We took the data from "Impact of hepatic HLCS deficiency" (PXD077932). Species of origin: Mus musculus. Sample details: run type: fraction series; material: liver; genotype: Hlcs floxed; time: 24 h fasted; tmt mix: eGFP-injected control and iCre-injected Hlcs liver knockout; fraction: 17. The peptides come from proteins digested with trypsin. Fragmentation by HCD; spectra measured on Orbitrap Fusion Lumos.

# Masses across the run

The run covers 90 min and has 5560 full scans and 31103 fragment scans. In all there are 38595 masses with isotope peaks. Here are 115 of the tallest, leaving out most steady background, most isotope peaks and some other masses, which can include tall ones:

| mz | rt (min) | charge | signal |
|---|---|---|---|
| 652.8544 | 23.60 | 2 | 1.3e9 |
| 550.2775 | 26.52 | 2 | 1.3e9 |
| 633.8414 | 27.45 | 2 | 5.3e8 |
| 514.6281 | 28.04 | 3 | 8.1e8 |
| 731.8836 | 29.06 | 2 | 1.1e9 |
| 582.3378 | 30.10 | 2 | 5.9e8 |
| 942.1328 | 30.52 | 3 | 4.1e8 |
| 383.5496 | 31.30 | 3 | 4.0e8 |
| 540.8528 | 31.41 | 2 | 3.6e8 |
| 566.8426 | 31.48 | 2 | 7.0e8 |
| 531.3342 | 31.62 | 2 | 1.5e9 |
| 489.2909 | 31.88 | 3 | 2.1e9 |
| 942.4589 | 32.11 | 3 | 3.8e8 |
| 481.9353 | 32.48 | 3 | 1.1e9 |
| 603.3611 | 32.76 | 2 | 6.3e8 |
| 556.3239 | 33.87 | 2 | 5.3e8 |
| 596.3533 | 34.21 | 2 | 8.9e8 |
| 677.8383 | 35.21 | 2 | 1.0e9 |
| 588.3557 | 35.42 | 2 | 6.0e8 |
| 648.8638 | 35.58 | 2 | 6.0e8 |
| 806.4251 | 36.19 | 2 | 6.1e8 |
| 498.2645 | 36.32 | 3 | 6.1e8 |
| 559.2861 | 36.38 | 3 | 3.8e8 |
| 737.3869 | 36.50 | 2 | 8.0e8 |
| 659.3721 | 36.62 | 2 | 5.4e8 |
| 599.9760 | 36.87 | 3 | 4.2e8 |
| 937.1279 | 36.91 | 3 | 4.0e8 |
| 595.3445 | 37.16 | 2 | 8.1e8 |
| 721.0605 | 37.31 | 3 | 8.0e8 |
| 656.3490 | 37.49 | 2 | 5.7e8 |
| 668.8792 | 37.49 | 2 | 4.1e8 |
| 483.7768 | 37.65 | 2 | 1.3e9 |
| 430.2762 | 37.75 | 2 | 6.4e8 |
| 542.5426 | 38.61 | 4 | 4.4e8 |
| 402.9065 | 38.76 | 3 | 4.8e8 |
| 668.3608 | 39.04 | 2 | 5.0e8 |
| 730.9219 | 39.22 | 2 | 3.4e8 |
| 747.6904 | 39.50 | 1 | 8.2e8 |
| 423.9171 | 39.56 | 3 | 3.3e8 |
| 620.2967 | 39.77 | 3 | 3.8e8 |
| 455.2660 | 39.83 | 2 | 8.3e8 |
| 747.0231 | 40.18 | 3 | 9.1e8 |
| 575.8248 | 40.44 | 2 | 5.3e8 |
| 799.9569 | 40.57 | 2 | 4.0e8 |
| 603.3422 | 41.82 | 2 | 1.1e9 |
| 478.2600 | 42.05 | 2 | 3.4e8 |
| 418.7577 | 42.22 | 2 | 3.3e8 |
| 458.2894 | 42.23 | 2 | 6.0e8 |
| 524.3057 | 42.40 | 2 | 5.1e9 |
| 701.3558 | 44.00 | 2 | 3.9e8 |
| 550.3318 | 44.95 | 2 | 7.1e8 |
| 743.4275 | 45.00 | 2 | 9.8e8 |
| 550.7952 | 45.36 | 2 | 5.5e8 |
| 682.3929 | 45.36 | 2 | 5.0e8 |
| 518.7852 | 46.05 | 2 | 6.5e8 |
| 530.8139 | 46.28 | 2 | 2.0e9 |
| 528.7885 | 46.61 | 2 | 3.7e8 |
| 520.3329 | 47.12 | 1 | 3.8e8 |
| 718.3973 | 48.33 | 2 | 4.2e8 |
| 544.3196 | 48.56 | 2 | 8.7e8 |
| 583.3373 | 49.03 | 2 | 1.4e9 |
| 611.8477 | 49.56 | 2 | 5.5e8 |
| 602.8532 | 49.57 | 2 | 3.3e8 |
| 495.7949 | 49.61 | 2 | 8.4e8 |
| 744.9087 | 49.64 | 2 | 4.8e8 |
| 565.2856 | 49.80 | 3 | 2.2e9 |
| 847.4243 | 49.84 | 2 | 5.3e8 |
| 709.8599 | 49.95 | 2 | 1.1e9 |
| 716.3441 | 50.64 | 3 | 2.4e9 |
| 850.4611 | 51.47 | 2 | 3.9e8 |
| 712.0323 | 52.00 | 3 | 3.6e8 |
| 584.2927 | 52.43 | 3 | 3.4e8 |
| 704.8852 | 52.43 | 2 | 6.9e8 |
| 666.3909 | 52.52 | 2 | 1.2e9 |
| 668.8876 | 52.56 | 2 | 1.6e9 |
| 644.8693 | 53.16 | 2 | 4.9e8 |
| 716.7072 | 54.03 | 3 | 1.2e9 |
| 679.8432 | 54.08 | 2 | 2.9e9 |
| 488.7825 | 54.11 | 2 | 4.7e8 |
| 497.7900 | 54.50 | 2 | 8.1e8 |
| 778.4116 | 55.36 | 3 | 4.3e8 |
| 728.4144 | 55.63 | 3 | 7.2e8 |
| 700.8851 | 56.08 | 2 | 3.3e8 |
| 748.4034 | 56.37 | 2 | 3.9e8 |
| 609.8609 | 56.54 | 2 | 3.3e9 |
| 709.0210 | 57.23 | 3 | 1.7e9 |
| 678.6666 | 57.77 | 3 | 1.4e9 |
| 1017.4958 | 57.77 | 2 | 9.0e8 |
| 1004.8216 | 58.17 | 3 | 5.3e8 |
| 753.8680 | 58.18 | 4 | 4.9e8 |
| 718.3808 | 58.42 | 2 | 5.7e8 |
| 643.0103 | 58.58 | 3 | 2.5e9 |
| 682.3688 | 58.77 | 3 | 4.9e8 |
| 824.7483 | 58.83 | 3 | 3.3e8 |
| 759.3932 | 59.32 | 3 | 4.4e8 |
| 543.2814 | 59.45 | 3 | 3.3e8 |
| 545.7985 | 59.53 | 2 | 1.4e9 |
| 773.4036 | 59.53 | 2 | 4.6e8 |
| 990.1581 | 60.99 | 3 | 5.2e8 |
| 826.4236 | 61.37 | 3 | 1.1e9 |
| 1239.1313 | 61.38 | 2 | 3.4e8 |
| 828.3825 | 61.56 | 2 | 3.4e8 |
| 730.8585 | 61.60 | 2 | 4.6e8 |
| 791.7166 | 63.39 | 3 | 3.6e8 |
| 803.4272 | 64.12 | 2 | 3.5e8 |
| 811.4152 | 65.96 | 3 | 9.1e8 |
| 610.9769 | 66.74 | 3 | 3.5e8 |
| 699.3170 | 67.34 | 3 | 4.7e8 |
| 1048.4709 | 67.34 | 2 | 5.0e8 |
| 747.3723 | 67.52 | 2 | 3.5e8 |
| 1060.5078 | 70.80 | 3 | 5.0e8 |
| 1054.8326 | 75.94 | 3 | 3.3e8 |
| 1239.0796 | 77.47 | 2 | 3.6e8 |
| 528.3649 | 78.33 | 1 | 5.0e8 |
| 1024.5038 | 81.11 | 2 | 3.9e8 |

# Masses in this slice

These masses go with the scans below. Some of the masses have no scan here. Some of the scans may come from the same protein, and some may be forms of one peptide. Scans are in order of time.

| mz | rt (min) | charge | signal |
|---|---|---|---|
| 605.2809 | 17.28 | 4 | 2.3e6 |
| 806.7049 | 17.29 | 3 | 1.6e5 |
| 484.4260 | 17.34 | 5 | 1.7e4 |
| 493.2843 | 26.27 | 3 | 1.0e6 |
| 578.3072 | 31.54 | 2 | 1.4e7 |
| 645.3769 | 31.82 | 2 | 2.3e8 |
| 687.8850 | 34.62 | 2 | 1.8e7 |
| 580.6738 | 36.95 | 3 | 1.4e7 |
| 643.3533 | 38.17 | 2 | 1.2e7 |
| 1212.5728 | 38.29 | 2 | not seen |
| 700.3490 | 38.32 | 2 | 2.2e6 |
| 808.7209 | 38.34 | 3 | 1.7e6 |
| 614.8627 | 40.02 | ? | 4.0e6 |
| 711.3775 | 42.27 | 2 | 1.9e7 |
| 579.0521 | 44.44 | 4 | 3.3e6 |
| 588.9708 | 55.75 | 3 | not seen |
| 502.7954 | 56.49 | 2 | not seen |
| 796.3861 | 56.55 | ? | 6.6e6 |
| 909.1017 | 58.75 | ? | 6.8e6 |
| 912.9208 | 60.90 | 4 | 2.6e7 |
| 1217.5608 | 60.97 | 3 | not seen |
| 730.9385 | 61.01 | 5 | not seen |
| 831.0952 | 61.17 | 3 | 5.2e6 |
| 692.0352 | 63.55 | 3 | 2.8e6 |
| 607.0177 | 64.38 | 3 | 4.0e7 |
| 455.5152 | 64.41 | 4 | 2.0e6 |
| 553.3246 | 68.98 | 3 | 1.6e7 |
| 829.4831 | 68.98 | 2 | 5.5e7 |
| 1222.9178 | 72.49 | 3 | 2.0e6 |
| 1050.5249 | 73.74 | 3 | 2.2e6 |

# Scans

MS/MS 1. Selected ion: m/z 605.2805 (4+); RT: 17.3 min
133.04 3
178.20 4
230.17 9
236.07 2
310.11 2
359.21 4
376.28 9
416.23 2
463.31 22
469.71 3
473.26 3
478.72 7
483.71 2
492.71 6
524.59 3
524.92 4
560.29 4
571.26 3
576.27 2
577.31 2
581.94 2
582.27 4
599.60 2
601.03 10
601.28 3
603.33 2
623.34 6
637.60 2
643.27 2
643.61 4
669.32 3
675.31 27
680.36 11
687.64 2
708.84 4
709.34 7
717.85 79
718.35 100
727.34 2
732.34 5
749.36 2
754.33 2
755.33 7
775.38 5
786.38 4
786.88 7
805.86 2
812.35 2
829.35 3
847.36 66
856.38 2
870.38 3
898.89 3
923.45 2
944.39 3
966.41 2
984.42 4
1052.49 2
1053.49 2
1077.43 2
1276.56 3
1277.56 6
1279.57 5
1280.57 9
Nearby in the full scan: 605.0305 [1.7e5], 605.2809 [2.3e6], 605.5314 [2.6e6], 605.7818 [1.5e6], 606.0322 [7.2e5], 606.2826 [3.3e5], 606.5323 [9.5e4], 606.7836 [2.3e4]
Identified fragments:
y_1 +K[TMT6plex]: 376.28
y_2 +S: 463.31
y_3 +C[Carbamidomethyl]: 623.34
y_4 +G: 680.36
y_7 +GGE: 923.45
y_8 +E: 1052.49
y_10(2+) +ER: 669.32
y_11(2+) +P: 717.85
y_12(2+) +H: 786.38
y_12(3+): 524.59
y_14(3+) +GD: 581.94
b_1 +[TMT6plex]-E: 359.21
b_2 +G: 416.23
b_3 +G: 473.26
b_4 +S: 560.29
b_5 +D: 675.31
b_6 +G: 732.34
b_7 +D: 847.36
b_8 +H: 984.42
b_8(2+): 492.71
y_11-18(2+): 708.84
y_11-17(2+): 709.34
b_7-18: 829.35
b_8-18: 966.41
b_8-18(2+): 483.71
p-17(4+): 601.03
internal-GDH: 310.11
imm C(cam): 133.04
cleaved tag: 230.17
y_12(3+) 13C: 524.92
p-17(4+) 13C: 601.28
y_11(2+) 13C: 718.35
y_12(2+) 13C: 786.88
y_8 13C: 1053.49
Call: [TMT6plex]-EGGSDGDHPEREGGEGC[Carbamidomethyl]SK[TMT6plex] (very strong, 99%)
Source protein: 17S U2 SnRNP complex component HTATSF1 (Htatsf1, Q8BGC0)

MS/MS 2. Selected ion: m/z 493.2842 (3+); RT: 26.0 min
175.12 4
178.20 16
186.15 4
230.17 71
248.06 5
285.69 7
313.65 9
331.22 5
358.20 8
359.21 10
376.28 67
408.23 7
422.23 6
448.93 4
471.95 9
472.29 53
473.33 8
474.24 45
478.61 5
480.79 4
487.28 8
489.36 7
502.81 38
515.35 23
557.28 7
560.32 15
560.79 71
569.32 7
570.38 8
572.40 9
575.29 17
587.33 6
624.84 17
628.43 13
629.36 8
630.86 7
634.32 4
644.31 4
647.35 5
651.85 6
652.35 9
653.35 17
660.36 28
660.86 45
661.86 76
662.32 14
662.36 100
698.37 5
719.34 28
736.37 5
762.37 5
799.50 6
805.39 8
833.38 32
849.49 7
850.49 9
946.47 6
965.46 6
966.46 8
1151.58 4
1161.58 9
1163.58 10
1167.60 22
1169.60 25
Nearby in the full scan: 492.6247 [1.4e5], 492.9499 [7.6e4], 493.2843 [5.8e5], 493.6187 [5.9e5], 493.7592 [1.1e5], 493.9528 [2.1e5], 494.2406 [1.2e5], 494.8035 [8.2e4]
Identified fragments:
y_1 +K[TMT6plex]: 376.28
y_7(2+): 502.81
y_8(2+) +D: 560.32
b_1 +[TMT6plex]-E: 359.21
b_2 +D: 474.24
b_3 +T: 575.29
b_4 +S: 662.32
b_5 +G: 719.34
b_6 +N: 833.38
b_7 +L: 946.47
y_2-17: 515.35
y_3-17: 628.43
y_5-17: 799.50
b_3-18: 557.28
b_4-18: 644.31
a_1: 331.22
a_4: 634.32
a_6: 805.39
p-18(3+): 487.28
cleaved tag: 230.17
Call: [TMT6plex]-EDTSGNLRK[TMT6plex] (very strong, 99%)
Source protein: Annexin A13 (Anxa13, Q99JG3)

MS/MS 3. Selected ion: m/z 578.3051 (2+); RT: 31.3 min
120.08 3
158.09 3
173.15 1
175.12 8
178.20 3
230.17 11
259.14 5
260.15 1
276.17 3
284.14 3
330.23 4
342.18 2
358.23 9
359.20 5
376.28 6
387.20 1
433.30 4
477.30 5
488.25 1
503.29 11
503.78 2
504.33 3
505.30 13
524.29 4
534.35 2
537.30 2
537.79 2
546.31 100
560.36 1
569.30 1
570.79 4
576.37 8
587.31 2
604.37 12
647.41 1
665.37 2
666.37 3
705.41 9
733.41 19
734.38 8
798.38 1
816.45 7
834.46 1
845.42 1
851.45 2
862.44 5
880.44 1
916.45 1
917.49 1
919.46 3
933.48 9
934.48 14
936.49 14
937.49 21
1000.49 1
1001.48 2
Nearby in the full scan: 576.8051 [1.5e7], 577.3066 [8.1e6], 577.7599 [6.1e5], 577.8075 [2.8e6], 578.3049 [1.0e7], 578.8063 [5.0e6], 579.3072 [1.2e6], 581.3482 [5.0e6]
Identified fragments:
y_1 +R: 175.12
y_2 +T: 276.17
y_6: 798.38
b_1 +[TMT6plex]-Q: 358.23
b_2 +F: 505.30
b_3 +V: 604.37
b_4 +E: 733.41
b_5 +M[Oxidation]: 880.44
y_1-17: 158.09
y_2-17: 259.14
y_3-64: 359.20
y_4-64: 488.25
y_5-64: 587.31
y_6-64: 734.38
b_5-64: 816.45
b_5-18: 862.44
b_6-64: 917.49
a_1: 330.23
a_2: 477.30
a_3: 576.37
a_4: 705.41
p-64(2+): 546.31
p-18(2+): 569.30
imm F: 120.08
cleaved tag: 230.17
Call: [TMT6plex]-QFVEM[Oxidation]TR (very strong, 99%)
Source protein: Coatomer subunit delta (Arcn1, Q5XJY5)

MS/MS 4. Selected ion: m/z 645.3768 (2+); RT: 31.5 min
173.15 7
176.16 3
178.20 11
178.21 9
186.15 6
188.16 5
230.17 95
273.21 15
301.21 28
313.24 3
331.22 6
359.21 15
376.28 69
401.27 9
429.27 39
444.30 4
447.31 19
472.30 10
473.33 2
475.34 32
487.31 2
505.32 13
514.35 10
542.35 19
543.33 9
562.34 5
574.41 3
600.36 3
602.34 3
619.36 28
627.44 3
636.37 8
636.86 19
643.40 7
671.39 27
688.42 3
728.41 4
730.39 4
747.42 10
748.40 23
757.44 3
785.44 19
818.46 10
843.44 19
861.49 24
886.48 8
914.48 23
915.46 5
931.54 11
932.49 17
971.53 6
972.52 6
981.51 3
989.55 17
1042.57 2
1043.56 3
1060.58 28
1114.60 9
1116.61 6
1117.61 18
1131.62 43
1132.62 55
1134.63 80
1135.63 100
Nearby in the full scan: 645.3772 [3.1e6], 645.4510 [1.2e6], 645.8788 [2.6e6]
Identified fragments:
y_1 +K[TMT6plex]: 376.28
y_2 +A: 447.31
y_3 +D: 562.34
y_5 +GQ: 747.42
y_6 +A: 818.46
y_7 +L: 931.54
b_1 +[TMT6plex]-E: 359.21
b_2 +L: 472.30
b_3 +A: 543.33
b_4 +G: 600.36
b_5 +Q: 728.41
b_6 +D: 843.44
b_7 +A: 914.48
y_5-17: 730.39
a_1: 331.22
a_2: 444.30
a_7: 886.48
p-18(2+): 636.37
p-17(2+): 636.86
cleaved tag: 230.17
Call: [TMT6plex]-ELAGQDAK[TMT6plex] (strong, 95%)
Source protein: Annexin A13 (Anxa13, Q99JG3)
Probable co-eluting peptide: [TMT6plex]-AQLENEK[TMT6plex] (2+), giving b_2 429.27, y_2 505.32, b_3 542.35, y_3 619.36, b_4 671.39, y_4 748.40, b_5 785.44, y_5 861.49, y_6 989.55

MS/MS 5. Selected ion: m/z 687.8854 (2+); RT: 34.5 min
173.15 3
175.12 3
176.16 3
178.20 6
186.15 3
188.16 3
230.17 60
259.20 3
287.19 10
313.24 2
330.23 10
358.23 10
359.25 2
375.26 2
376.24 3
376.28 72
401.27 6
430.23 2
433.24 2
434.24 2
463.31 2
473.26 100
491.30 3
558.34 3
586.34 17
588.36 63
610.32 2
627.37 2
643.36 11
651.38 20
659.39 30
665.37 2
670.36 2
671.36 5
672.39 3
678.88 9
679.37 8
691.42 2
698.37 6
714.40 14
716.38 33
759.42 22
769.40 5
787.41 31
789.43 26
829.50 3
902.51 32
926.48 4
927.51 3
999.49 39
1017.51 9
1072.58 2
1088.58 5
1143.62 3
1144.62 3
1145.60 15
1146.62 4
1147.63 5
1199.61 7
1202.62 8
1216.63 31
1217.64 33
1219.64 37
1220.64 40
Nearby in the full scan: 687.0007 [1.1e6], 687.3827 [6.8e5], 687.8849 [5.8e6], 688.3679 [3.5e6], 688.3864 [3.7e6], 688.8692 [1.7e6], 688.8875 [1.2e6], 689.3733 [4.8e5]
Identified fragments: no assignments
Call: no reliable match

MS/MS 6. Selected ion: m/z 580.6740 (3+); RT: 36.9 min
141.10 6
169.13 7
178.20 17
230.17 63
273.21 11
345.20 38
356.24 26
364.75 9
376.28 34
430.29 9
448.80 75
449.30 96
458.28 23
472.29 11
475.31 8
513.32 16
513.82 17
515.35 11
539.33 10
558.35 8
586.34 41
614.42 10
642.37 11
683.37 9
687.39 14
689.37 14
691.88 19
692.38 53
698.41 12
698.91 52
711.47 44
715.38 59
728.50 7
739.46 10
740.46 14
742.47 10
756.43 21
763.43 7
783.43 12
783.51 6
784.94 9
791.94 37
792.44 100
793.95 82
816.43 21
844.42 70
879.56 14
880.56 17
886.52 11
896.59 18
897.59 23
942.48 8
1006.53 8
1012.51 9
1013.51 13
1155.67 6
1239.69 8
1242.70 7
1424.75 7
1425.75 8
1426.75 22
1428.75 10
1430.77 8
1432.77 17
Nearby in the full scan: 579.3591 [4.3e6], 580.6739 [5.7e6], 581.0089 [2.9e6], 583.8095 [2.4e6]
Identified fragments:
y_1 +K[TMT6plex]: 376.28
y_4 +PVR: 728.50
y_4(2+): 364.75
y_6 +PA: 896.59
y_6(2+): 448.80
y_7(2+) +E: 513.32
y_10(2+) +LQE: 698.41
b_1 +[TMT6plex]-D: 345.20
b_2 +L: 458.28
b_3 +Q: 586.34
b_4 +E: 715.38
b_5 +E: 844.42
b_7 +PA: 1012.51
y_2-17: 515.35
y_3-17: 614.42
y_4-17: 711.47
y_4-17(2+): 356.24
y_6-17: 879.56
a_2: 430.29
a_3: 558.35
a_4: 687.39
a_5: 816.43
cleaved tag: 230.17
y_7(2+) 13C: 513.82
Call: [TMT6plex]-DLQEEPAPVRK[TMT6plex] (very strong, 99%)
Source protein: Leucine-rich PPR motif-containing protein, mitochondrial (Lrpprc, Q6PB66)

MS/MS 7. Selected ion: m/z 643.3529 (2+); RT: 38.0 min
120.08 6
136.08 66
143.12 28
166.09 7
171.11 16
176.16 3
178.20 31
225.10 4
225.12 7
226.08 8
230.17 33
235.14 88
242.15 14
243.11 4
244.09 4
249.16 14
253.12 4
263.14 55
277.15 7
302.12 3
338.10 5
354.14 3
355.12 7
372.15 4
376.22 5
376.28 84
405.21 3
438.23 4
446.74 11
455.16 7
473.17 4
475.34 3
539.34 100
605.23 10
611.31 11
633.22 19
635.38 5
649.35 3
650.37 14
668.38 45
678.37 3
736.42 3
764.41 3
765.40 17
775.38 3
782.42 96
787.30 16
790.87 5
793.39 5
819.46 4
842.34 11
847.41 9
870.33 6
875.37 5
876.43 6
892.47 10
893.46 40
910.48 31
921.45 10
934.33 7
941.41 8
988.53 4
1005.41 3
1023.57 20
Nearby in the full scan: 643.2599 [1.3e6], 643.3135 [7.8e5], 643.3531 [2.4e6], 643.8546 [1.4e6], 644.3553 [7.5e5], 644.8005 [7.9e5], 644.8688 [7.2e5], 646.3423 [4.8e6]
Identified fragments:
y_1 +K[TMT6plex]: 376.28
y_2 +Y: 539.34
y_3 +E: 668.38
y_4 +N: 782.42
y_5 +Q: 910.48
y_6 +L: 1023.57
b_2 +VY: 263.14
b_3 +L: 376.22
y_3-18: 650.37
y_4-18: 764.41
y_4-17: 765.40
y_5-18: 892.47
y_5-17: 893.46
y_5-18(2+): 446.74
a_2: 235.14
internal-NE-18: 226.08
internal-LQ: 242.15
internal-QN: 243.11
internal-NE: 244.09
internal-YL-28: 249.16
internal-YL: 277.15
internal-QNE-18: 354.14
internal-QNE: 372.15
internal-YLQ: 405.21
imm Y: 136.08
cleaved tag: 230.17
Call: VYLQNEYK[TMT6plex] (very strong, 99%)
Source protein: Leucine-rich PPR motif-containing protein, mitochondrial (Lrpprc, Q6PB66)

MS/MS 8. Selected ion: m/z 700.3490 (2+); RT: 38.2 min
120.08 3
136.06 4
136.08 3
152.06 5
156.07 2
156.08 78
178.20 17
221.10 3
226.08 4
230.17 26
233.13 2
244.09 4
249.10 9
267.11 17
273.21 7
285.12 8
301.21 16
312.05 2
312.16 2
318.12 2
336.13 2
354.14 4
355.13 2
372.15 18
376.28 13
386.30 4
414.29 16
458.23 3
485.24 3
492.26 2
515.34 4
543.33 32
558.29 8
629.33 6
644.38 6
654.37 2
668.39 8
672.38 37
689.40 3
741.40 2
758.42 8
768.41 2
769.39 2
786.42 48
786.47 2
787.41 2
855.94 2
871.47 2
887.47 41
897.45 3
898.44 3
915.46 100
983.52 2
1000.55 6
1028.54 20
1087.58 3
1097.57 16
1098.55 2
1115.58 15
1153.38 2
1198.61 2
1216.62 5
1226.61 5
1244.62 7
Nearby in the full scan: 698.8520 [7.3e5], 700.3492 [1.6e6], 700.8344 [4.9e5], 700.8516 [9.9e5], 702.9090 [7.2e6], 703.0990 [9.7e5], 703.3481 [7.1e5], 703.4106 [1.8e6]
Identified fragments:
y_1 +H: 156.08
y_2 +E: 285.12
y_3 +S: 372.15
y_4 +I: 485.24
b_1 +[TMT6plex]-A: 301.21
b_2 +L: 414.29
b_3 +E: 543.33
b_4 +E: 672.38
b_5 +N: 786.42
b_6 +E: 915.46
b_7 +I: 1028.54
b_8 +S: 1115.58
b_9 +E: 1244.62
y_2-18: 267.11
y_3-18: 354.14
b_4-18: 654.37
b_5-18: 768.41
b_5-17: 769.39
b_6-18: 897.45
b_6-17: 898.44
b_8-18: 1097.57
b_8-17: 1098.55
b_9-18: 1226.61
a_1: 273.21
a_2: 386.30
a_3: 515.34
a_4: 644.38
a_5: 758.42
a_6: 887.47
a_7: 1000.55
a_8: 1087.58
a_9: 1216.62
internal-EN-18: 226.08
internal-EN: 244.09
cleaved tag: 230.17
Call: [TMT6plex]-ALEENEISEH (very strong, 99%)
Source protein: Coatomer subunit delta (Arcn1, Q5XJY5)

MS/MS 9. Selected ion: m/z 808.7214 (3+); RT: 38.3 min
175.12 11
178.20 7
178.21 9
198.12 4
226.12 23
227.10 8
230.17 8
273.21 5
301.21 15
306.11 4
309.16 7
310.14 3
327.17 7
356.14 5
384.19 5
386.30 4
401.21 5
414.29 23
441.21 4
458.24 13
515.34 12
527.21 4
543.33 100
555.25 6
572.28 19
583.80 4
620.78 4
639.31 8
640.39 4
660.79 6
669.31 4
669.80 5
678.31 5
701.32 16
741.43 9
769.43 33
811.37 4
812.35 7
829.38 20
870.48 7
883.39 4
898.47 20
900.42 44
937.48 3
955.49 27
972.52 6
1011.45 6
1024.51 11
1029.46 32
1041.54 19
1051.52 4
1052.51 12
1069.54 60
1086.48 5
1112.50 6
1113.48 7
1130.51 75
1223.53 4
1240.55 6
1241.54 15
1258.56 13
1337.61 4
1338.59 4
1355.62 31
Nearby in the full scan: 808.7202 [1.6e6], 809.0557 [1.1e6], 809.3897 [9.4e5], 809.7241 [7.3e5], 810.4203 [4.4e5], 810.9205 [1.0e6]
Identified fragments:
y_1 +R: 175.12
y_3 +PE: 401.21
y_4 +G: 458.24
y_5 +N: 572.28
y_6 +E: 701.32
y_7 +Q: 829.38
y_8 +A: 900.42
y_9 +E: 1029.46
y_10 +T: 1130.51
y_11 +Q: 1258.56
y_12 +P: 1355.62
y_12(2+): 678.31
b_1 +[TMT6plex]-A: 301.21
b_2 +L: 414.29
b_3 +E: 543.33
b_4 +P: 640.39
b_5 +E: 769.43
b_6 +E: 898.47
b_7 +G: 955.49
b_8 +N: 1069.54
y_3-17: 384.19
y_4-17: 441.21
y_5-17: 555.25
y_7-18: 811.37
y_7-17: 812.35
y_8-17: 883.39
y_9-18: 1011.45
y_10-18: 1112.50
y_10-17: 1113.48
y_11-18: 1240.55
y_11-17: 1241.54
y_11-18(2+): 620.78
y_12-18: 1337.61
y_12-17: 1338.59
y_12-18(2+): 669.31
y_12-17(2+): 669.80
b_7-18: 937.48
b_8-18: 1051.52
b_8-17: 1052.51
a_1: 273.21
a_2: 386.30
a_3: 515.34
a_5: 741.43
a_6: 870.48
a_8: 1041.54
internal-PQ-28: 198.12
internal-PQ: 226.12
internal-EP: 227.10
internal-PQT-18: 309.16
internal-PQT: 327.17
internal-EPE: 356.14
internal-PEEGN: 527.21
cleaved tag: 230.17
Call: [TMT6plex]-ALEPEEGNPQTEAQENGPER (very strong, 99%)
Source protein: 17S U2 SnRNP complex component HTATSF1 (Htatsf1, Q8BGC0)

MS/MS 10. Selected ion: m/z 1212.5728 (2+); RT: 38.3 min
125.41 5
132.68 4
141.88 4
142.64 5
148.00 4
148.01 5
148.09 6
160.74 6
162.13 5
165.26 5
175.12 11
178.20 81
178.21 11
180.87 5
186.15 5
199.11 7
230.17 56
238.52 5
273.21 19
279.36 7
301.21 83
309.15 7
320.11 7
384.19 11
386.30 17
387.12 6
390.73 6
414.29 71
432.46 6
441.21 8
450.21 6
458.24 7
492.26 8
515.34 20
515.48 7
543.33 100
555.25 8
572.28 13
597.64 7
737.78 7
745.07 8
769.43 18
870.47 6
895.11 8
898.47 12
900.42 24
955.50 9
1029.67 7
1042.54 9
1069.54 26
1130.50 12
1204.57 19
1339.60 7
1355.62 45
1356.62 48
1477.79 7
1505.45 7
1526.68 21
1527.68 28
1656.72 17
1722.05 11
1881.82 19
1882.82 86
Same neutral mass as scan 9, at another charge and at about the same time. The peaks in common include that scan's b_7, b_8, y_1, y_4, y_5, y_8, y_10 and y_12.
Identified fragments:
y_1 +R: 175.12
y_4 +GPE: 458.24
y_5 +N: 572.28
y_8 +AQE: 900.42
y_10 +TE: 1130.50
y_12 +PQ: 1355.62
y_14 +GN: 1526.68
y_17 +PEE: 1881.82
b_1 +[TMT6plex]-A: 301.21
b_2 +L: 414.29
b_3 +E: 543.33
b_5 +PE: 769.43
b_6 +E: 898.47
b_7 +G: 955.50
b_8 +N: 1069.54
y_3-17: 384.19
y_4-17: 441.21
y_5-17: 555.25
a_1: 273.21
a_2: 386.30
a_3: 515.34
a_6: 870.47
cleaved tag: 230.17
y_12 13C: 1356.62
y_14 13C: 1527.68
Call: [TMT6plex]-ALEPEEGNPQTEAQENGPER (very strong, 99%)
Source protein: 17S U2 SnRNP complex component HTATSF1 (Htatsf1, Q8BGC0)

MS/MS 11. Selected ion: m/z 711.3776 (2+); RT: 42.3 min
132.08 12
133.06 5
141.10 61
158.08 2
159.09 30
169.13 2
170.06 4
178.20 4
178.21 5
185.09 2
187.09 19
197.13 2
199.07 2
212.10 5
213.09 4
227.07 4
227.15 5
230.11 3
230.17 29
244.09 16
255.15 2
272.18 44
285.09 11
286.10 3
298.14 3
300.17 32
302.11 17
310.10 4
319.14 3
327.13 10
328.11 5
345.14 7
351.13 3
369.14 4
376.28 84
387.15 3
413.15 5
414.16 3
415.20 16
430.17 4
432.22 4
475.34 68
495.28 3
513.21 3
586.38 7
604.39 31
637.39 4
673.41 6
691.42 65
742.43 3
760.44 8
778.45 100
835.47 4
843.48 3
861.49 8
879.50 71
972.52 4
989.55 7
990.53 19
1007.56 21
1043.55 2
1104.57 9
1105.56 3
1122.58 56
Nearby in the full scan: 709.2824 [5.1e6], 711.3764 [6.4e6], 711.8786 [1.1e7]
Identified fragments:
y_1 +K[TMT6plex]: 376.28
y_2 +V: 475.34
y_3 +E: 604.39
y_4 +S: 691.42
y_5 +S: 778.45
y_6 +T: 879.50
y_7 +Q: 1007.56
y_8 +D: 1122.58
b_2 +LW: 300.17
b_3 +D: 415.20
y_3-18: 586.38
y_4-18: 673.41
y_5-18: 760.44
y_6-18: 861.49
y_7-18: 989.55
y_7-17: 990.53
y_7-18(2+): 495.28
y_8-18: 1104.57
y_8-17: 1105.56
a_2: 272.18
internal-QT-18: 212.10
internal-QT: 230.11
internal-DQ: 244.09
internal-WD: 302.11
internal-DQT-18: 327.13
internal-DQT: 345.14
internal-WDQ: 430.17
imm W: 159.09
cleaved tag: 230.17
Call: LWDQTSSEVK[TMT6plex] (very strong, 99%)
Source protein: Retinol dehydrogenase 7 (Rdh7, O88451)

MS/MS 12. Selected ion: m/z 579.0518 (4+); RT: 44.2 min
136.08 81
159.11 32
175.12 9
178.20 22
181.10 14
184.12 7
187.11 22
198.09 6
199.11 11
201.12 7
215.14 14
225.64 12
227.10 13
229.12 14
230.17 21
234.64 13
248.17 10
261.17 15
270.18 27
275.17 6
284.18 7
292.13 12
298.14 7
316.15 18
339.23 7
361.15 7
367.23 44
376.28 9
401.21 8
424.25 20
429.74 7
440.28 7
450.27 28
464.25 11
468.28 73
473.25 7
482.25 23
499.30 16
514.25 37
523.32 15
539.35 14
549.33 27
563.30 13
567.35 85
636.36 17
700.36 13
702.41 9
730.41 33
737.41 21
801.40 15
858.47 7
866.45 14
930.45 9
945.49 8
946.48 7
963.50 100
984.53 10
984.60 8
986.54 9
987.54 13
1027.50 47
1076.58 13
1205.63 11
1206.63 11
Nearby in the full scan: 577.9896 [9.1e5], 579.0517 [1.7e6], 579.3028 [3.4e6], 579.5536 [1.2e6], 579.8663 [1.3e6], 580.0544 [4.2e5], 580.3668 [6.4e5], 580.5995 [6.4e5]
Identified fragments:
y_1 +R: 175.12
y_4 +QM[Oxidation]L: 563.30
y_5 +H: 700.36
y_6 +T: 801.40
y_6(2+): 401.21
y_7 +E: 930.45
y_8 +P: 1027.50
y_8(2+): 514.25
b_1 +[TMT6plex]-H: 367.23
b_1(2+): 184.12
b_2 +T: 468.28
b_2(2+): 234.64
b_3 +V: 567.35
b_3(2+): 284.18
b_4 +Y: 730.41
b_5 +Q: 858.47
b_5(2+): 429.74
b_6 +S: 945.49
b_6(2+): 473.25
y_4-64: 499.30
y_5-64: 636.36
y_6-64: 737.41
y_7-64: 866.45
y_8-64: 963.50
y_8-64(2+): 482.25
y_9-64: 1076.58
y_10-64: 1205.63
b_2-18: 450.27
b_2-18(2+): 225.64
b_3-18: 549.33
b_3-18(2+): 275.17
b_6-18(2+): 464.25
a_1: 339.23
a_2: 440.28
a_3: 539.35
a_4: 702.41
internal-SV-28: 159.11
internal-SV: 187.11
internal-PE-28: 199.11
internal-TV: 201.12
internal-PE: 227.10
internal-VE: 229.12
internal-YQ: 292.13
internal-SVE-18: 298.14
internal-SVE: 316.15
imm Y: 136.08
cleaved tag: 230.17
y_10-64 13C: 1206.63
Call: [TMT6plex]-HTVYQSVELPETHQM[Oxidation]LR (very strong, 99%)
Source protein: Short-chain specific acyl-CoA dehydrogenase, mitochondrial (Acads, Q07417)

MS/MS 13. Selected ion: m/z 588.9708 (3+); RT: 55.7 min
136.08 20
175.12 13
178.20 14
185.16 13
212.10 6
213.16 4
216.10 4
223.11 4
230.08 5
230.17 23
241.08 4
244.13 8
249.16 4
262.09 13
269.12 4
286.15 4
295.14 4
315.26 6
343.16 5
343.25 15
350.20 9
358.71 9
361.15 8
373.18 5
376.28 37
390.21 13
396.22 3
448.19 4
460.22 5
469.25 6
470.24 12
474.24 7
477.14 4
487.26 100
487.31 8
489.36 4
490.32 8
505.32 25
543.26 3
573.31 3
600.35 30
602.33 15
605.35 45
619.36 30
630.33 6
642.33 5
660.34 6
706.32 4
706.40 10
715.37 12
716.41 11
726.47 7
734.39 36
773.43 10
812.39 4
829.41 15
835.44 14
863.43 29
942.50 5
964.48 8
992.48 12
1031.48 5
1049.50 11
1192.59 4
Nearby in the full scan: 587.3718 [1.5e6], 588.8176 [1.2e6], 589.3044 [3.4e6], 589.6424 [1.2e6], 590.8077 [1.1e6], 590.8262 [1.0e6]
Identified fragments:
y_1 +K[TMT6plex]: 376.28
y_2 +E: 505.32
y_3 +N: 619.36
y_4 +P: 716.41
y_4(2+): 358.71
y_5 +G: 773.43
b_1 +[TMT6plex]-L: 343.25
b_2 +F: 490.32
b_3 +D: 605.35
b_4 +E: 734.39
b_5 +E: 863.43
b_6 +E: 992.48
b_7 +G: 1049.50
y_2-18: 487.31
y_3-17: 602.33
y_4-17(2+): 350.20
b_7-18: 1031.48
a_1: 315.26
a_4: 706.40
a_5: 835.44
a_6: 964.48
internal-PN: 212.10
internal-GPN: 269.12
cleaved tag: 230.17
Call: [TMT6plex]-LFDEEEGPNEK[TMT6plex] (very strong, 99%)
Source protein: 17S U2 SnRNP complex component HTATSF1 (Htatsf1, Q8BGC0)

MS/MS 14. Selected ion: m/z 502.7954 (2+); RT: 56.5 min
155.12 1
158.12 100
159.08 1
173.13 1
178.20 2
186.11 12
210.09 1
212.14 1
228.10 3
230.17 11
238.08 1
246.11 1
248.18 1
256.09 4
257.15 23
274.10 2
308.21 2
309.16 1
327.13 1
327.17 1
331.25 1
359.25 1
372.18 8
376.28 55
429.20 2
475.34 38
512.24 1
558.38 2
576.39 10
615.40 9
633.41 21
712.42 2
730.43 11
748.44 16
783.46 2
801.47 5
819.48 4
Identified fragments:
y_1 +K[TMT6plex]: 376.28
y_2 +V: 475.34
y_3 +T: 576.39
b_4: 429.20
y_1-17: 359.25
y_3-18: 558.38
b_5-18: 512.24
a_2: 159.08
internal-EIE: 372.18
cleaved tag: 230.17
Call: GEIETVK[TMT6plex] (strong, 95%)
Source protein: Leucine-rich PPR motif-containing protein, mitochondrial (Lrpprc, Q6PB66)

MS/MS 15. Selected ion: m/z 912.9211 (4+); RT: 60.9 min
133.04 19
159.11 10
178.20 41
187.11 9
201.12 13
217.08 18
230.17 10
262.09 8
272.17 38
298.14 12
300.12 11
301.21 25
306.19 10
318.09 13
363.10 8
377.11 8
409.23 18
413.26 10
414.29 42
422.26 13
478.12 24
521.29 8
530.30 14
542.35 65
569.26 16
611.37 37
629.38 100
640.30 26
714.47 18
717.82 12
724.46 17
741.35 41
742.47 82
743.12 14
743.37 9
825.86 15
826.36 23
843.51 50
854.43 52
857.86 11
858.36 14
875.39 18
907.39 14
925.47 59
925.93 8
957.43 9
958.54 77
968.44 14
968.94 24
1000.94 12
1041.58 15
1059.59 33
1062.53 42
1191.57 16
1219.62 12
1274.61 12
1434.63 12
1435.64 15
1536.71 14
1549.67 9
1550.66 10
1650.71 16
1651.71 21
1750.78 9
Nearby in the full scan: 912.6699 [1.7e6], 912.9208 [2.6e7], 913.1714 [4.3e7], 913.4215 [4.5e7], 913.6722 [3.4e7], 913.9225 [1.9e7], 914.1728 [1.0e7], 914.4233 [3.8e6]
Identified fragments:
y_2 +PR: 272.17
y_3 +H: 409.23
y_4 +C[Carbamidomethyl]: 569.26
y_5 +A: 640.30
y_6 +T: 741.35
y_7 +L: 854.43
y_8 +A: 925.47
y_9 +H: 1062.53
y_10 +E: 1191.57
y_14(2+): 857.86
y_15(2+) +V: 907.39
b_1 +[TMT6plex]-A: 301.21
b_2 +I: 414.29
b_3 +Q: 542.35
b_4 +S: 629.38
b_5 +L: 742.47
b_6 +T: 843.51
b_7 +D: 958.54
b_8 +T: 1059.59
b_9 +C[Carbamidomethyl]: 1219.62
b_12 +SDD: 1536.71
y_11-64: 1274.61
y_12-64: 1434.63
y_13-64: 1549.67
y_14-64: 1650.71
y_14-64(2+): 825.86
y_15-64(2+): 875.39
b_4-18: 611.37
b_5-18: 724.46
b_8-18: 1041.58
a_5: 714.47
internal-SV-28: 159.11
internal-SV: 187.11
internal-SL: 201.12
internal-TD: 217.08
internal-TC[Carbamidomethyl]: 262.09
internal-SDD: 318.09
internal-C[Carbamidomethyl]SD: 363.10
internal-DTC[Carbamidomethyl]: 377.11
internal-C[Carbamidomethyl]SDD: 478.12
imm C(cam): 133.04
cleaved tag: 230.17
y_14-64(2+) 13C: 826.36
y_14(2+) 13C: 858.36
y_12-64 13C: 1435.64
y_13-64 13C: 1550.66
y_14-64 13C: 1651.71
Call: [TMT6plex]-AIQSLTDTC[Carbamidomethyl]SDDLSVVTDC[Carbamidomethyl]M[Oxidation]EHALTAC[Carbamidomethyl]HPR (very strong, 99%)
Source protein: Retinol dehydrogenase 7 (Rdh7, O88451)

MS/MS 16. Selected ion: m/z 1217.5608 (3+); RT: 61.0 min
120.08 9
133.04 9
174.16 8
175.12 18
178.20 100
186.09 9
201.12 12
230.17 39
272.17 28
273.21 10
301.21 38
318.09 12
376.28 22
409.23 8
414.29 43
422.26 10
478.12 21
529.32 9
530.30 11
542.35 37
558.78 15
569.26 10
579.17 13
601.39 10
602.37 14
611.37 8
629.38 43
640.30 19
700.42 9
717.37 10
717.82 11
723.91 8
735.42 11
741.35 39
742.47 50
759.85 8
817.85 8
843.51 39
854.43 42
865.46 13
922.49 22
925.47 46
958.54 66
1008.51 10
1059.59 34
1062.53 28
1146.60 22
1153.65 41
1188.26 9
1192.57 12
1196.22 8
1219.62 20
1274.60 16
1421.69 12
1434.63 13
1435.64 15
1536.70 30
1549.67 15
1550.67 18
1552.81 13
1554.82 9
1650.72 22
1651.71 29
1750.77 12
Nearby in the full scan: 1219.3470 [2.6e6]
Identified fragments:
y_1 +R: 175.12
y_2 +P: 272.17
y_3 +H: 409.23
y_4 +C[Carbamidomethyl]: 569.26
y_5 +A: 640.30
y_6 +T: 741.35
y_7 +L: 854.43
y_8 +A: 925.47
y_9 +H: 1062.53
b_1 +[TMT6plex]-A: 301.21
b_2 +I: 414.29
b_3 +Q: 542.35
b_4 +S: 629.38
b_5 +L: 742.47
b_6 +T: 843.51
b_7 +D: 958.54
b_8 +T: 1059.59
b_9 +C[Carbamidomethyl]: 1219.62
b_12 +SDD: 1536.70
y_11-64: 1274.60
y_12-64: 1434.63
y_13-64: 1549.67
y_14-64: 1650.72
b_4-18: 611.37
a_1: 273.21
a_4: 601.39
internal-SL: 201.12
internal-SDD: 318.09
internal-C[Carbamidomethyl]SDD: 478.12
imm C(cam): 133.04
cleaved tag: 230.17
y_12-64 13C: 1435.64
y_13-64 13C: 1550.67
y_14-64 13C: 1651.71
Call: [TMT6plex]-AIQSLTDTC[Carbamidomethyl]SDDLSVVTDC[Carbamidomethyl]M[Oxidation]EHALTAC[Carbamidomethyl]HPR selected as M+2 (very strong, 99%)
Source protein: Retinol dehydrogenase 7 (Rdh7, O88451)

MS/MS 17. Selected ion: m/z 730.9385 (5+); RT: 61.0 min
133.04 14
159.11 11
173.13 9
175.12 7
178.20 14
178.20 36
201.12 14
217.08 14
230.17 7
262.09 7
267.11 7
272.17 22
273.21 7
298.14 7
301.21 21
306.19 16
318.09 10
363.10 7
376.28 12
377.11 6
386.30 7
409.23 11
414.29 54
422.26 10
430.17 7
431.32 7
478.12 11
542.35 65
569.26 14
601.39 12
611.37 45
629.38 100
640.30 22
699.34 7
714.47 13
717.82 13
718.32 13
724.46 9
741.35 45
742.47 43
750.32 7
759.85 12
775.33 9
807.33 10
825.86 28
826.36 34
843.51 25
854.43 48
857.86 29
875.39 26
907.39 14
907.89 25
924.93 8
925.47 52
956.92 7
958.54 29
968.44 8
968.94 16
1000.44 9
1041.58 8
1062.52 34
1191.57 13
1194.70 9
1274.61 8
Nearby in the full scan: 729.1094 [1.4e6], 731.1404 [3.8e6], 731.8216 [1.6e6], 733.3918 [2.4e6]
Identified fragments:
y_1 +R: 175.12
y_2 +P: 272.17
y_3 +H: 409.23
y_4 +C[Carbamidomethyl]: 569.26
y_5 +A: 640.30
y_6 +T: 741.35
y_7 +L: 854.43
y_8 +A: 925.47
y_9 +H: 1062.52
y_10 +E: 1191.57
y_13(2+) +DC[Carbamidomethyl]M[Oxidation]: 807.33
y_14(2+) +T: 857.86
y_15(2+) +V: 907.39
y_16(2+) +V: 956.92
y_17(2+) +S: 1000.44
b_1 +[TMT6plex]-A: 301.21
b_2 +I: 414.29
b_3 +Q: 542.35
b_4 +S: 629.38
b_5 +L: 742.47
b_6 +T: 843.51
b_7 +D: 958.54
y_11-64: 1274.61
y_13-64(2+): 775.33
y_14-64(2+): 825.86
y_15-64(2+): 875.39
y_16-64(2+): 924.93
y_17-64(2+): 968.44
b_4-18: 611.37
b_5-18: 724.46
b_8-18: 1041.58
a_1: 273.21
a_2: 386.30
a_4: 601.39
a_5: 714.47
internal-SL-28: 173.13
internal-SL: 201.12
internal-TD: 217.08
internal-TC[Carbamidomethyl]: 262.09
internal-EH: 267.11
internal-SDD: 318.09
internal-C[Carbamidomethyl]SD: 363.10
internal-DTC[Carbamidomethyl]: 377.11
internal-C[Carbamidomethyl]SDD: 478.12
imm C(cam): 133.04
cleaved tag: 230.17
y_14-64(2+) 13C: 826.36
y_15(2+) 13C: 907.89
y_17-64(2+) 13C: 968.94
Call: [TMT6plex]-AIQSLTDTC[Carbamidomethyl]SDDLSVVTDC[Carbamidomethyl]M[Oxidation]EHALTAC[Carbamidomethyl]HPR selected as M+2 (very strong, 99%)
Source protein: Retinol dehydrogenase 7 (Rdh7, O88451)

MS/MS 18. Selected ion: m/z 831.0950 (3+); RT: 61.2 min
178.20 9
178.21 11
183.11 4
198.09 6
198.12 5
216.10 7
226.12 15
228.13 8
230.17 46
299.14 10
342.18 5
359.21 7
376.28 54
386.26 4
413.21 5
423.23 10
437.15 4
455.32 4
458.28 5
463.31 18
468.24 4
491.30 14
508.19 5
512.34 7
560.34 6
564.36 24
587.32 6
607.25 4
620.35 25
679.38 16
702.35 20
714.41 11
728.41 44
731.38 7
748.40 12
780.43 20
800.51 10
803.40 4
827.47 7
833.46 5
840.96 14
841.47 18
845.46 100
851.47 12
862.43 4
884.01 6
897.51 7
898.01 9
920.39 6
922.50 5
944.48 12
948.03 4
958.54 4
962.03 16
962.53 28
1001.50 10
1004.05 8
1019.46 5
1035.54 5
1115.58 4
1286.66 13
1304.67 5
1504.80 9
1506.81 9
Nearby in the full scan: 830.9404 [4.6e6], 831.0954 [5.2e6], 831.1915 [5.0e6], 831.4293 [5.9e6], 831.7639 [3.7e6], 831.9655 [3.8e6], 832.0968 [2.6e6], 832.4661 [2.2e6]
Identified fragments:
y_1 +K[TMT6plex]: 376.28
y_2 +D: 491.30
y_3 +E: 620.35
y_4 +Q: 748.40
y_5 +P: 845.46
y_5(2+): 423.23
y_6 +I: 958.54
y_8(2+) +NT: 587.32
b_2 +IN: 228.13
b_3 +N: 342.18
b_4 +A: 413.21
b_8: 920.39
b_9 +V: 1019.46
y_4-17: 731.38
internal-C[Carbamidomethyl]FE: 437.15
internal-IPQE: 468.24
internal-AC[Carbamidomethyl]FE: 508.19
cleaved tag: 230.17
Call: INNAC[Carbamidomethyl]FEAVVVTNTIPQEDK[TMT6plex] (very strong, 99%)
Source protein: Ribose-phosphate pyrophosphokinase 1 (Prps1, Q9D7G0)

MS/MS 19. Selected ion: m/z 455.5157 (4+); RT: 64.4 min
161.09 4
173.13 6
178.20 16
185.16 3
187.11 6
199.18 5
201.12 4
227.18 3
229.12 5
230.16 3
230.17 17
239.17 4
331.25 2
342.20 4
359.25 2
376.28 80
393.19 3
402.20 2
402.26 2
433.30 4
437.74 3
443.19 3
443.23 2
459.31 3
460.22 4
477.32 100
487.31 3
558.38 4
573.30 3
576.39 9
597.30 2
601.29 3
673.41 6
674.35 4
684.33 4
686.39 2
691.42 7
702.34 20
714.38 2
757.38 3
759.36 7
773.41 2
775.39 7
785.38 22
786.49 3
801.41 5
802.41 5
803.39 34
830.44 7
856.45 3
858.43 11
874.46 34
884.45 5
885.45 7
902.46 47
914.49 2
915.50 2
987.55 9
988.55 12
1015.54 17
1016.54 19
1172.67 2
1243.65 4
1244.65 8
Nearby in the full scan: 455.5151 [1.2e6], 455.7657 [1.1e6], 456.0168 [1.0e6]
Identified fragments:
y_1 +K[TMT6plex]: 376.28
y_2 +T: 477.32
y_2(2+): 239.17
y_3 +V: 576.39
y_4 +D: 691.42
b_4: 460.22
b_5 +L: 573.30
b_6 +E: 702.34
b_7 +T: 803.39
b_7(2+): 402.20
b_8 +V: 902.46
b_9 +I: 1015.54
b_11 +LD: 1243.65
y_1-17: 359.25
y_2-18: 459.31
y_2-18(2+): 230.16
y_3-18: 558.38
y_4-18: 673.41
y_5-18: 786.49
b_4-17: 443.19
b_6-18: 684.33
b_7-18: 785.38
b_7-18(2+): 393.19
b_8-18: 884.45
a_2: 161.09
a_6: 674.35
a_7: 775.39
a_8: 874.46
a_9: 987.55
internal-TV-28: 173.13
internal-IL-28: 199.18
internal-TV: 201.12
internal-IL: 227.18
internal-LD: 229.12
internal-ILD: 342.20
cleaved tag: 230.17
b_9 13C: 1016.54
Call: TSDRLETVILDVTK[TMT6plex] (very strong, 99%)
Source protein: Retinol dehydrogenase 7 (Rdh7, O88451) (or a close relative)

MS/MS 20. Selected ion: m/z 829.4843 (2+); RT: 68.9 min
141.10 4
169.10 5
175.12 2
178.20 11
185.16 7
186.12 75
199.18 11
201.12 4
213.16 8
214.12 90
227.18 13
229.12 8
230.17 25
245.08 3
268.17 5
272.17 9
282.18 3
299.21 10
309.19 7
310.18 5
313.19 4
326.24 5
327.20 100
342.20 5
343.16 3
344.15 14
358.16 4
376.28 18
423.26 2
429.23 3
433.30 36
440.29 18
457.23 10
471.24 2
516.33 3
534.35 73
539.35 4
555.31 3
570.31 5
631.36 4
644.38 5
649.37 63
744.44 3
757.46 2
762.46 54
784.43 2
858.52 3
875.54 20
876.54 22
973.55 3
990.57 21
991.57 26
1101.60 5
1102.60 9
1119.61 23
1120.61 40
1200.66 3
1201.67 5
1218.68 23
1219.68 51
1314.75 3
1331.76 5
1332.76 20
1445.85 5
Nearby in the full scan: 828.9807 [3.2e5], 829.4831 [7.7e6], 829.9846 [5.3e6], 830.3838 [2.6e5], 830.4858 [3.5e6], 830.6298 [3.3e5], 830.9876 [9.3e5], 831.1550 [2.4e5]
Identified fragments:
y_1 +K[TMT6plex]: 376.28
y_2 +G: 433.30
y_3 +T: 534.35
y_4 +D: 649.37
y_5 +I: 762.46
y_6 +I: 875.54
y_7 +D: 990.57
y_8 +E: 1119.61
y_9 +V: 1218.68
y_10 +I: 1331.76
b_2 +NV: 214.12
b_3 +L: 327.20
b_4 +I: 440.29
b_5 +V: 539.35
y_3-18: 516.33
y_4-18: 631.36
y_5-18: 744.44
y_6-17: 858.52
y_8-18: 1101.60
y_9-18: 1200.66
b_3-18: 309.19
b_3-17: 310.18
b_4-17: 423.26
a_2: 186.12
a_3: 299.21
internal-VL-28: 185.16
internal-LI-28: 199.18
internal-VE-28: 201.12
internal-VL: 213.16
internal-LI: 227.18
internal-VE: 229.12
internal-ED: 245.08
internal-VLI: 326.24
internal-IVE: 342.20
internal-VED: 344.15
internal-EDI: 358.16
internal-IVED: 457.23
internal-EDII: 471.24
cleaved tag: 230.17
y_6 13C: 876.54
y_7 13C: 991.57
Call: NVLIVEDIIDTGK[TMT6plex] (very strong, 99%)
Source protein: Hypoxanthine-guanine phosphoribosyltransferase (Hprt1, P00493)

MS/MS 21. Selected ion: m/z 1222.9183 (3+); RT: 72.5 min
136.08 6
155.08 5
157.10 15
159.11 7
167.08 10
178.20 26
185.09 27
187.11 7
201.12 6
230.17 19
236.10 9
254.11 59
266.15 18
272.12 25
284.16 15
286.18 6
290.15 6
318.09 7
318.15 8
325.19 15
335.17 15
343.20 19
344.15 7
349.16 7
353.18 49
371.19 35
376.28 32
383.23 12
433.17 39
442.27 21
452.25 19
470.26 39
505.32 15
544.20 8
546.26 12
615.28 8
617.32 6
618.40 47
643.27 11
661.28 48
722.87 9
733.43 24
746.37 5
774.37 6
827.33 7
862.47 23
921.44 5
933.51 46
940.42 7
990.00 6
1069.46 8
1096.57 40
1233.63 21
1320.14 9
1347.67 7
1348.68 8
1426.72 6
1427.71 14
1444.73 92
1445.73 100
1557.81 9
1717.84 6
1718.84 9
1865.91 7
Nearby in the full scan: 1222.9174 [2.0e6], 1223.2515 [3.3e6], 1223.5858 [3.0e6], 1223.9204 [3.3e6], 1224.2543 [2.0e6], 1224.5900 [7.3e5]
Identified fragments:
y_1 +K[TMT6plex]: 376.28
y_2 +E: 505.32
y_3 +L: 618.40
y_4 +D: 733.43
y_5 +E: 862.47
y_6 +A: 933.51
y_7 +Y: 1096.57
y_8 +H: 1233.63
y_8(2+): 617.32
y_9 +N: 1347.67
y_10 +P: 1444.73
y_10(2+): 722.87
y_11 +I: 1557.81
y_12 +C[Carbamidomethyl]: 1717.84
b_2 +SP: 185.09
b_3 +S: 272.12
b_4 +V: 371.19
b_5 +V: 470.26
y_10-18: 1426.72
y_10-17: 1427.71
b_2-18: 167.08
b_3-18: 254.11
b_4-18: 353.18
b_5-18: 452.25
a_2: 157.10
a_4: 343.20
a_5: 442.27
internal-PG: 155.08
internal-SV-28: 159.11
internal-SV: 187.11
internal-IS: 201.12
internal-PSV-18: 266.15
internal-PSV: 284.16
internal-SVV: 286.18
internal-SDD: 318.09
internal-PGY: 318.15
internal-IPN: 325.19
internal-DLD: 344.15
internal-PNH: 349.16
internal-PSVV: 383.23
internal-PGYD: 433.17
internal-PGYDL: 546.26
internal-PGYDLD: 661.28
imm Y: 136.08
cleaved tag: 230.17
y_9 13C: 1348.68
y_10 13C: 1445.73
y_12 13C: 1718.84
Call: SPSVVISDDEPGYDLDLFC[Carbamidomethyl]IPNHYAEDLEK[TMT6plex] (very strong, 99%)
Source protein: Hypoxanthine-guanine phosphoribosyltransferase (Hprt1, P00493)

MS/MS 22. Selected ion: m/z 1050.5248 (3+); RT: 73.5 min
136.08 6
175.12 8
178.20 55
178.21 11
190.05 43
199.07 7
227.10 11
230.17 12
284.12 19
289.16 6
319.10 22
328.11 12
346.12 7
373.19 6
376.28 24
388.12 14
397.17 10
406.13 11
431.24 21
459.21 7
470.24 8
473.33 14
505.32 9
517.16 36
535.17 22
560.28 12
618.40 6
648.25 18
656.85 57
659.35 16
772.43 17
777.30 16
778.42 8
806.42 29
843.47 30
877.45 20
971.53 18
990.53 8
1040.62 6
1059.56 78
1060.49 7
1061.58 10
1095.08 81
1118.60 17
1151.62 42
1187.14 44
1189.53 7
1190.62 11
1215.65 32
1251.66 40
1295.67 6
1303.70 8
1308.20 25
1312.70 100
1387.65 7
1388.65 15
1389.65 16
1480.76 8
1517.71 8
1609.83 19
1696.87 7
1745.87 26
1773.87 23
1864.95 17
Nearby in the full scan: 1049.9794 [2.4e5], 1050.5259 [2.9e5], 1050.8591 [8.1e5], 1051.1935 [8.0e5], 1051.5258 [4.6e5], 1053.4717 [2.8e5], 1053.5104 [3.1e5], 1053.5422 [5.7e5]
Identified fragments:
y_1 +R: 175.12
y_3 +GG: 289.16
y_5 +AA: 431.24
y_6 +E: 560.28
y_7 +V: 659.35
y_8 +L: 772.43
y_9 +A: 843.47
y_10 +Q: 971.53
y_11 +F: 1118.60
y_12 +P: 1215.65
y_13 +P: 1312.70
y_13(2+): 656.85
y_16 +PAE: 1609.83
y_17 +S: 1696.87
y_19 +PA: 1864.95
y_21(2+) +PR: 1059.56
y_22(2+) +A: 1095.08
y_23(2+) +L: 1151.62
y_24(2+) +A: 1187.14
y_25(2+) +E: 1251.66
y_26(2+) +L: 1308.20
y_29(2+) +ESE: 1480.76
b_1 +[Acetyl]-M[Oxidation]: 190.05
b_2 +E: 319.10
b_3 +S: 406.13
b_4 +E: 535.17
b_5 +L: 648.25
b_6 +E: 777.30
y_13-17: 1295.67
b_3-18: 388.12
b_4-18: 517.16
b_17-64: 1773.87
internal-EP: 227.10
internal-ESE-18: 328.11
internal-ESE: 346.12
internal-PFQ: 373.19
internal-ESEL: 459.21
internal-PPFQ: 470.24
Call: [Acetyl]-M[Oxidation]ESELEALAPRPASPAEPPFQALVEAAGGR (very strong, 99%)
Source protein: Uncharacterized protein C2orf72 homolog (Q9CYS6)

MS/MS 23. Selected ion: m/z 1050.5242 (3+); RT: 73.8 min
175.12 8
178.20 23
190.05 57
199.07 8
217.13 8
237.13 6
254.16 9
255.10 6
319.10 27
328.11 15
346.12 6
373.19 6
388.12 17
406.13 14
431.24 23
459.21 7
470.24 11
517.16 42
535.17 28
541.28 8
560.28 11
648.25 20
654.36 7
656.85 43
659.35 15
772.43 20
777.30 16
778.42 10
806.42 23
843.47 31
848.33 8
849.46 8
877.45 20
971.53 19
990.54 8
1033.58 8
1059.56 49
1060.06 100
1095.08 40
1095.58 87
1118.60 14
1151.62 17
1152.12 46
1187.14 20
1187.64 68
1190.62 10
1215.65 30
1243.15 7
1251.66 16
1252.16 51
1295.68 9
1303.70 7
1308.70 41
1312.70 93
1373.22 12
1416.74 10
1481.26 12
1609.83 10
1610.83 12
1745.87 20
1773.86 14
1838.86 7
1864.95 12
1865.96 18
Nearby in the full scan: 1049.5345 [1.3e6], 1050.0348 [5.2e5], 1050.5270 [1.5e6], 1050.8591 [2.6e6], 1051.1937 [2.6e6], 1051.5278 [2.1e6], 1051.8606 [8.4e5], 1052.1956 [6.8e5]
The same precursor as scan 22 and at about the same time. Recurring here: that scan's y_13(2+), y_16, y_19, y_21(2+), y_22(2+), y_23(2+), y_24(2+) and y_25(2+).
Identified fragments:
y_1 +R: 175.12
y_5: 431.24
y_6 +E: 560.28
y_7 +V: 659.35
y_8 +L: 772.43
y_9 +A: 843.47
y_10 +Q: 971.53
y_11 +F: 1118.60
y_12 +P: 1215.65
y_13 +P: 1312.70
y_13(2+): 656.85
y_16 +PAE: 1609.83
y_19 +PAS: 1864.95
y_21(2+) +PR: 1059.56
y_22(2+) +A: 1095.08
y_23(2+) +L: 1151.62
y_24(2+) +A: 1187.14
y_25(2+) +E: 1251.66
b_1 +[Acetyl]-M[Oxidation]: 190.05
b_2 +E: 319.10
b_3 +S: 406.13
b_4 +E: 535.17
b_5 +L: 648.25
b_6 +E: 777.30
b_7 +A: 848.33
y_13-17: 1295.68
y_25-17(2+): 1243.15
b_2-64: 255.10
b_3-18: 388.12
b_4-18: 517.16
b_17-64: 1773.86
internal-PR: 254.16
internal-ESE-18: 328.11
internal-ESE: 346.12
internal-PFQ: 373.19
internal-ESEL: 459.21
internal-PPFQ: 470.24
internal-PPFQA: 541.28
internal-PPFQAL: 654.36
y_21(2+) 13C: 1060.06
y_22(2+) 13C: 1095.58
y_16 13C: 1610.83
y_19 13C: 1865.96
Call: [Acetyl]-M[Oxidation]ESELEALAPRPASPAEPPFQALVEAAGGR (very strong, 99%)
Source protein: Uncharacterized protein C2orf72 homolog (Q9CYS6)

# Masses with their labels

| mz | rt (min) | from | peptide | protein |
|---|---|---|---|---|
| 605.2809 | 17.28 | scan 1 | [TMT6plex]-EGGSDGDHPEREGGEGC[Carbamidomethyl]SK[TMT6plex] | Htatsf1 |
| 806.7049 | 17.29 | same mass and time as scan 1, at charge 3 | [TMT6plex]-EGGSDGDHPEREGGEGC[Carbamidomethyl]SK[TMT6plex] | Htatsf1 |
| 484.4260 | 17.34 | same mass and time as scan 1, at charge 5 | [TMT6plex]-EGGSDGDHPEREGGEGC[Carbamidomethyl]SK[TMT6plex] | Htatsf1 |
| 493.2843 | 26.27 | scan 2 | [TMT6plex]-EDTSGNLRK[TMT6plex] | Anxa13 |
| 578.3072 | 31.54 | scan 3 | [TMT6plex]-QFVEM[Oxidation]TR | Arcn1 |
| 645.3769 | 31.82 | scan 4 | [TMT6plex]-ELAGQDAK[TMT6plex] | Anxa13 |
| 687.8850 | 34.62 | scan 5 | unknown | - |
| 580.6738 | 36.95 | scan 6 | [TMT6plex]-DLQEEPAPVRK[TMT6plex] | Lrpprc |
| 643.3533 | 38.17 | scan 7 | VYLQNEYK[TMT6plex] | Lrpprc |
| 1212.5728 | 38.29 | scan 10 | [TMT6plex]-ALEPEEGNPQTEAQENGPER | Htatsf1 |
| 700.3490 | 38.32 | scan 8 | [TMT6plex]-ALEENEISEH | Arcn1 |
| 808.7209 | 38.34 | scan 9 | [TMT6plex]-ALEPEEGNPQTEAQENGPER | Htatsf1 |
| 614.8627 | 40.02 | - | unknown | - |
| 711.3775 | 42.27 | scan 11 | LWDQTSSEVK[TMT6plex] | Rdh7 |
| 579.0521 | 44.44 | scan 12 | [TMT6plex]-HTVYQSVELPETHQM[Oxidation]LR | Acads |
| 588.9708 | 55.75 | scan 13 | [TMT6plex]-LFDEEEGPNEK[TMT6plex] | Htatsf1 |
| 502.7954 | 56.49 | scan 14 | GEIETVK[TMT6plex] | Lrpprc |
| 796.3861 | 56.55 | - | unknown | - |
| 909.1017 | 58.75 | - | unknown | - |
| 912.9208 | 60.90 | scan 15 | [TMT6plex]-AIQSLTDTC[Carbamidomethyl]SDDLSVVTDC[Carbamidomethyl]M[Oxidation]EHALTAC[Carbamidomethyl]HPR | Rdh7 |
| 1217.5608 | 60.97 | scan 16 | [TMT6plex]-AIQSLTDTC[Carbamidomethyl]SDDLSVVTDC[Carbamidomethyl]M[Oxidation]EHALTAC[Carbamidomethyl]HPR selected as M+2 | Rdh7 |
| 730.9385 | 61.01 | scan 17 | [TMT6plex]-AIQSLTDTC[Carbamidomethyl]SDDLSVVTDC[Carbamidomethyl]M[Oxidation]EHALTAC[Carbamidomethyl]HPR selected as M+2 | Rdh7 |
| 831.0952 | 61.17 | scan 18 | INNAC[Carbamidomethyl]FEAVVVTNTIPQEDK[TMT6plex] | Prps1 |
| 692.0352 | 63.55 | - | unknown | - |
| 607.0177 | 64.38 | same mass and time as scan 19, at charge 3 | TSDRLETVILDVTK[TMT6plex] | Rdh7 (or a close relative) |
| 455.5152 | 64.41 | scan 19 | TSDRLETVILDVTK[TMT6plex] | Rdh7 (or a close relative) |
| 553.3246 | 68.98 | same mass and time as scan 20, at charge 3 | NVLIVEDIIDTGK[TMT6plex] | Hprt1 |
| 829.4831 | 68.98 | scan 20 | NVLIVEDIIDTGK[TMT6plex] | Hprt1 |
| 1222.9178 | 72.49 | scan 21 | SPSVVISDDEPGYDLDLFC[Carbamidomethyl]IPNHYAEDLEK[TMT6plex] | Hprt1 |
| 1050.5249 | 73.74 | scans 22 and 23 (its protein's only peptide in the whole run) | [Acetyl]-M[Oxidation]ESELEALAPRPASPAEPPFQALVEAAGGR | Uncharacterized protein C2orf72 homolog (Q9CYS6) (rests on one peptide) |

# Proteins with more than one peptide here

- Scans 1, 9, 10 and 13: 3 peptides of 17S U2 SnRNP complex component HTATSF1 (Htatsf1, Q8BGC0). These scans cover residues 452-470, 481-500 and 709-719 of its 757 residues.
- Scans 2 and 4: 2 peptides of Annexin A13 (Anxa13, Q99JG3). These scans cover residues 143-151 and 170-177 of its 317 residues.
- Scans 3 and 8: 2 peptides of Coatomer subunit delta (Arcn1, Q5XJY5). These scans cover residues 20-26 and 96-105 of its 511 residues.
- Scans 6, 7 and 14: 3 peptides of Leucine-rich PPR motif-containing protein, mitochondrial (Lrpprc, Q6PB66). These scans cover residues 67-77, 170-177 and 799-805 of its 1392 residues.
- Scans 11, 15, 16, 17 and 19: 3 peptides of Retinol dehydrogenase 7 (Rdh7, O88451). These scans cover residues 73-86, 225-234 and 248-277 of its 316 residues. 1 of the peptides could also come from a close relative.
- Scans 20 and 21: 2 peptides of Hypoxanthine-guanine phosphoribosyltransferase (Hprt1, P00493). These scans cover residues 5-34 and 129-141 of its 218 residues.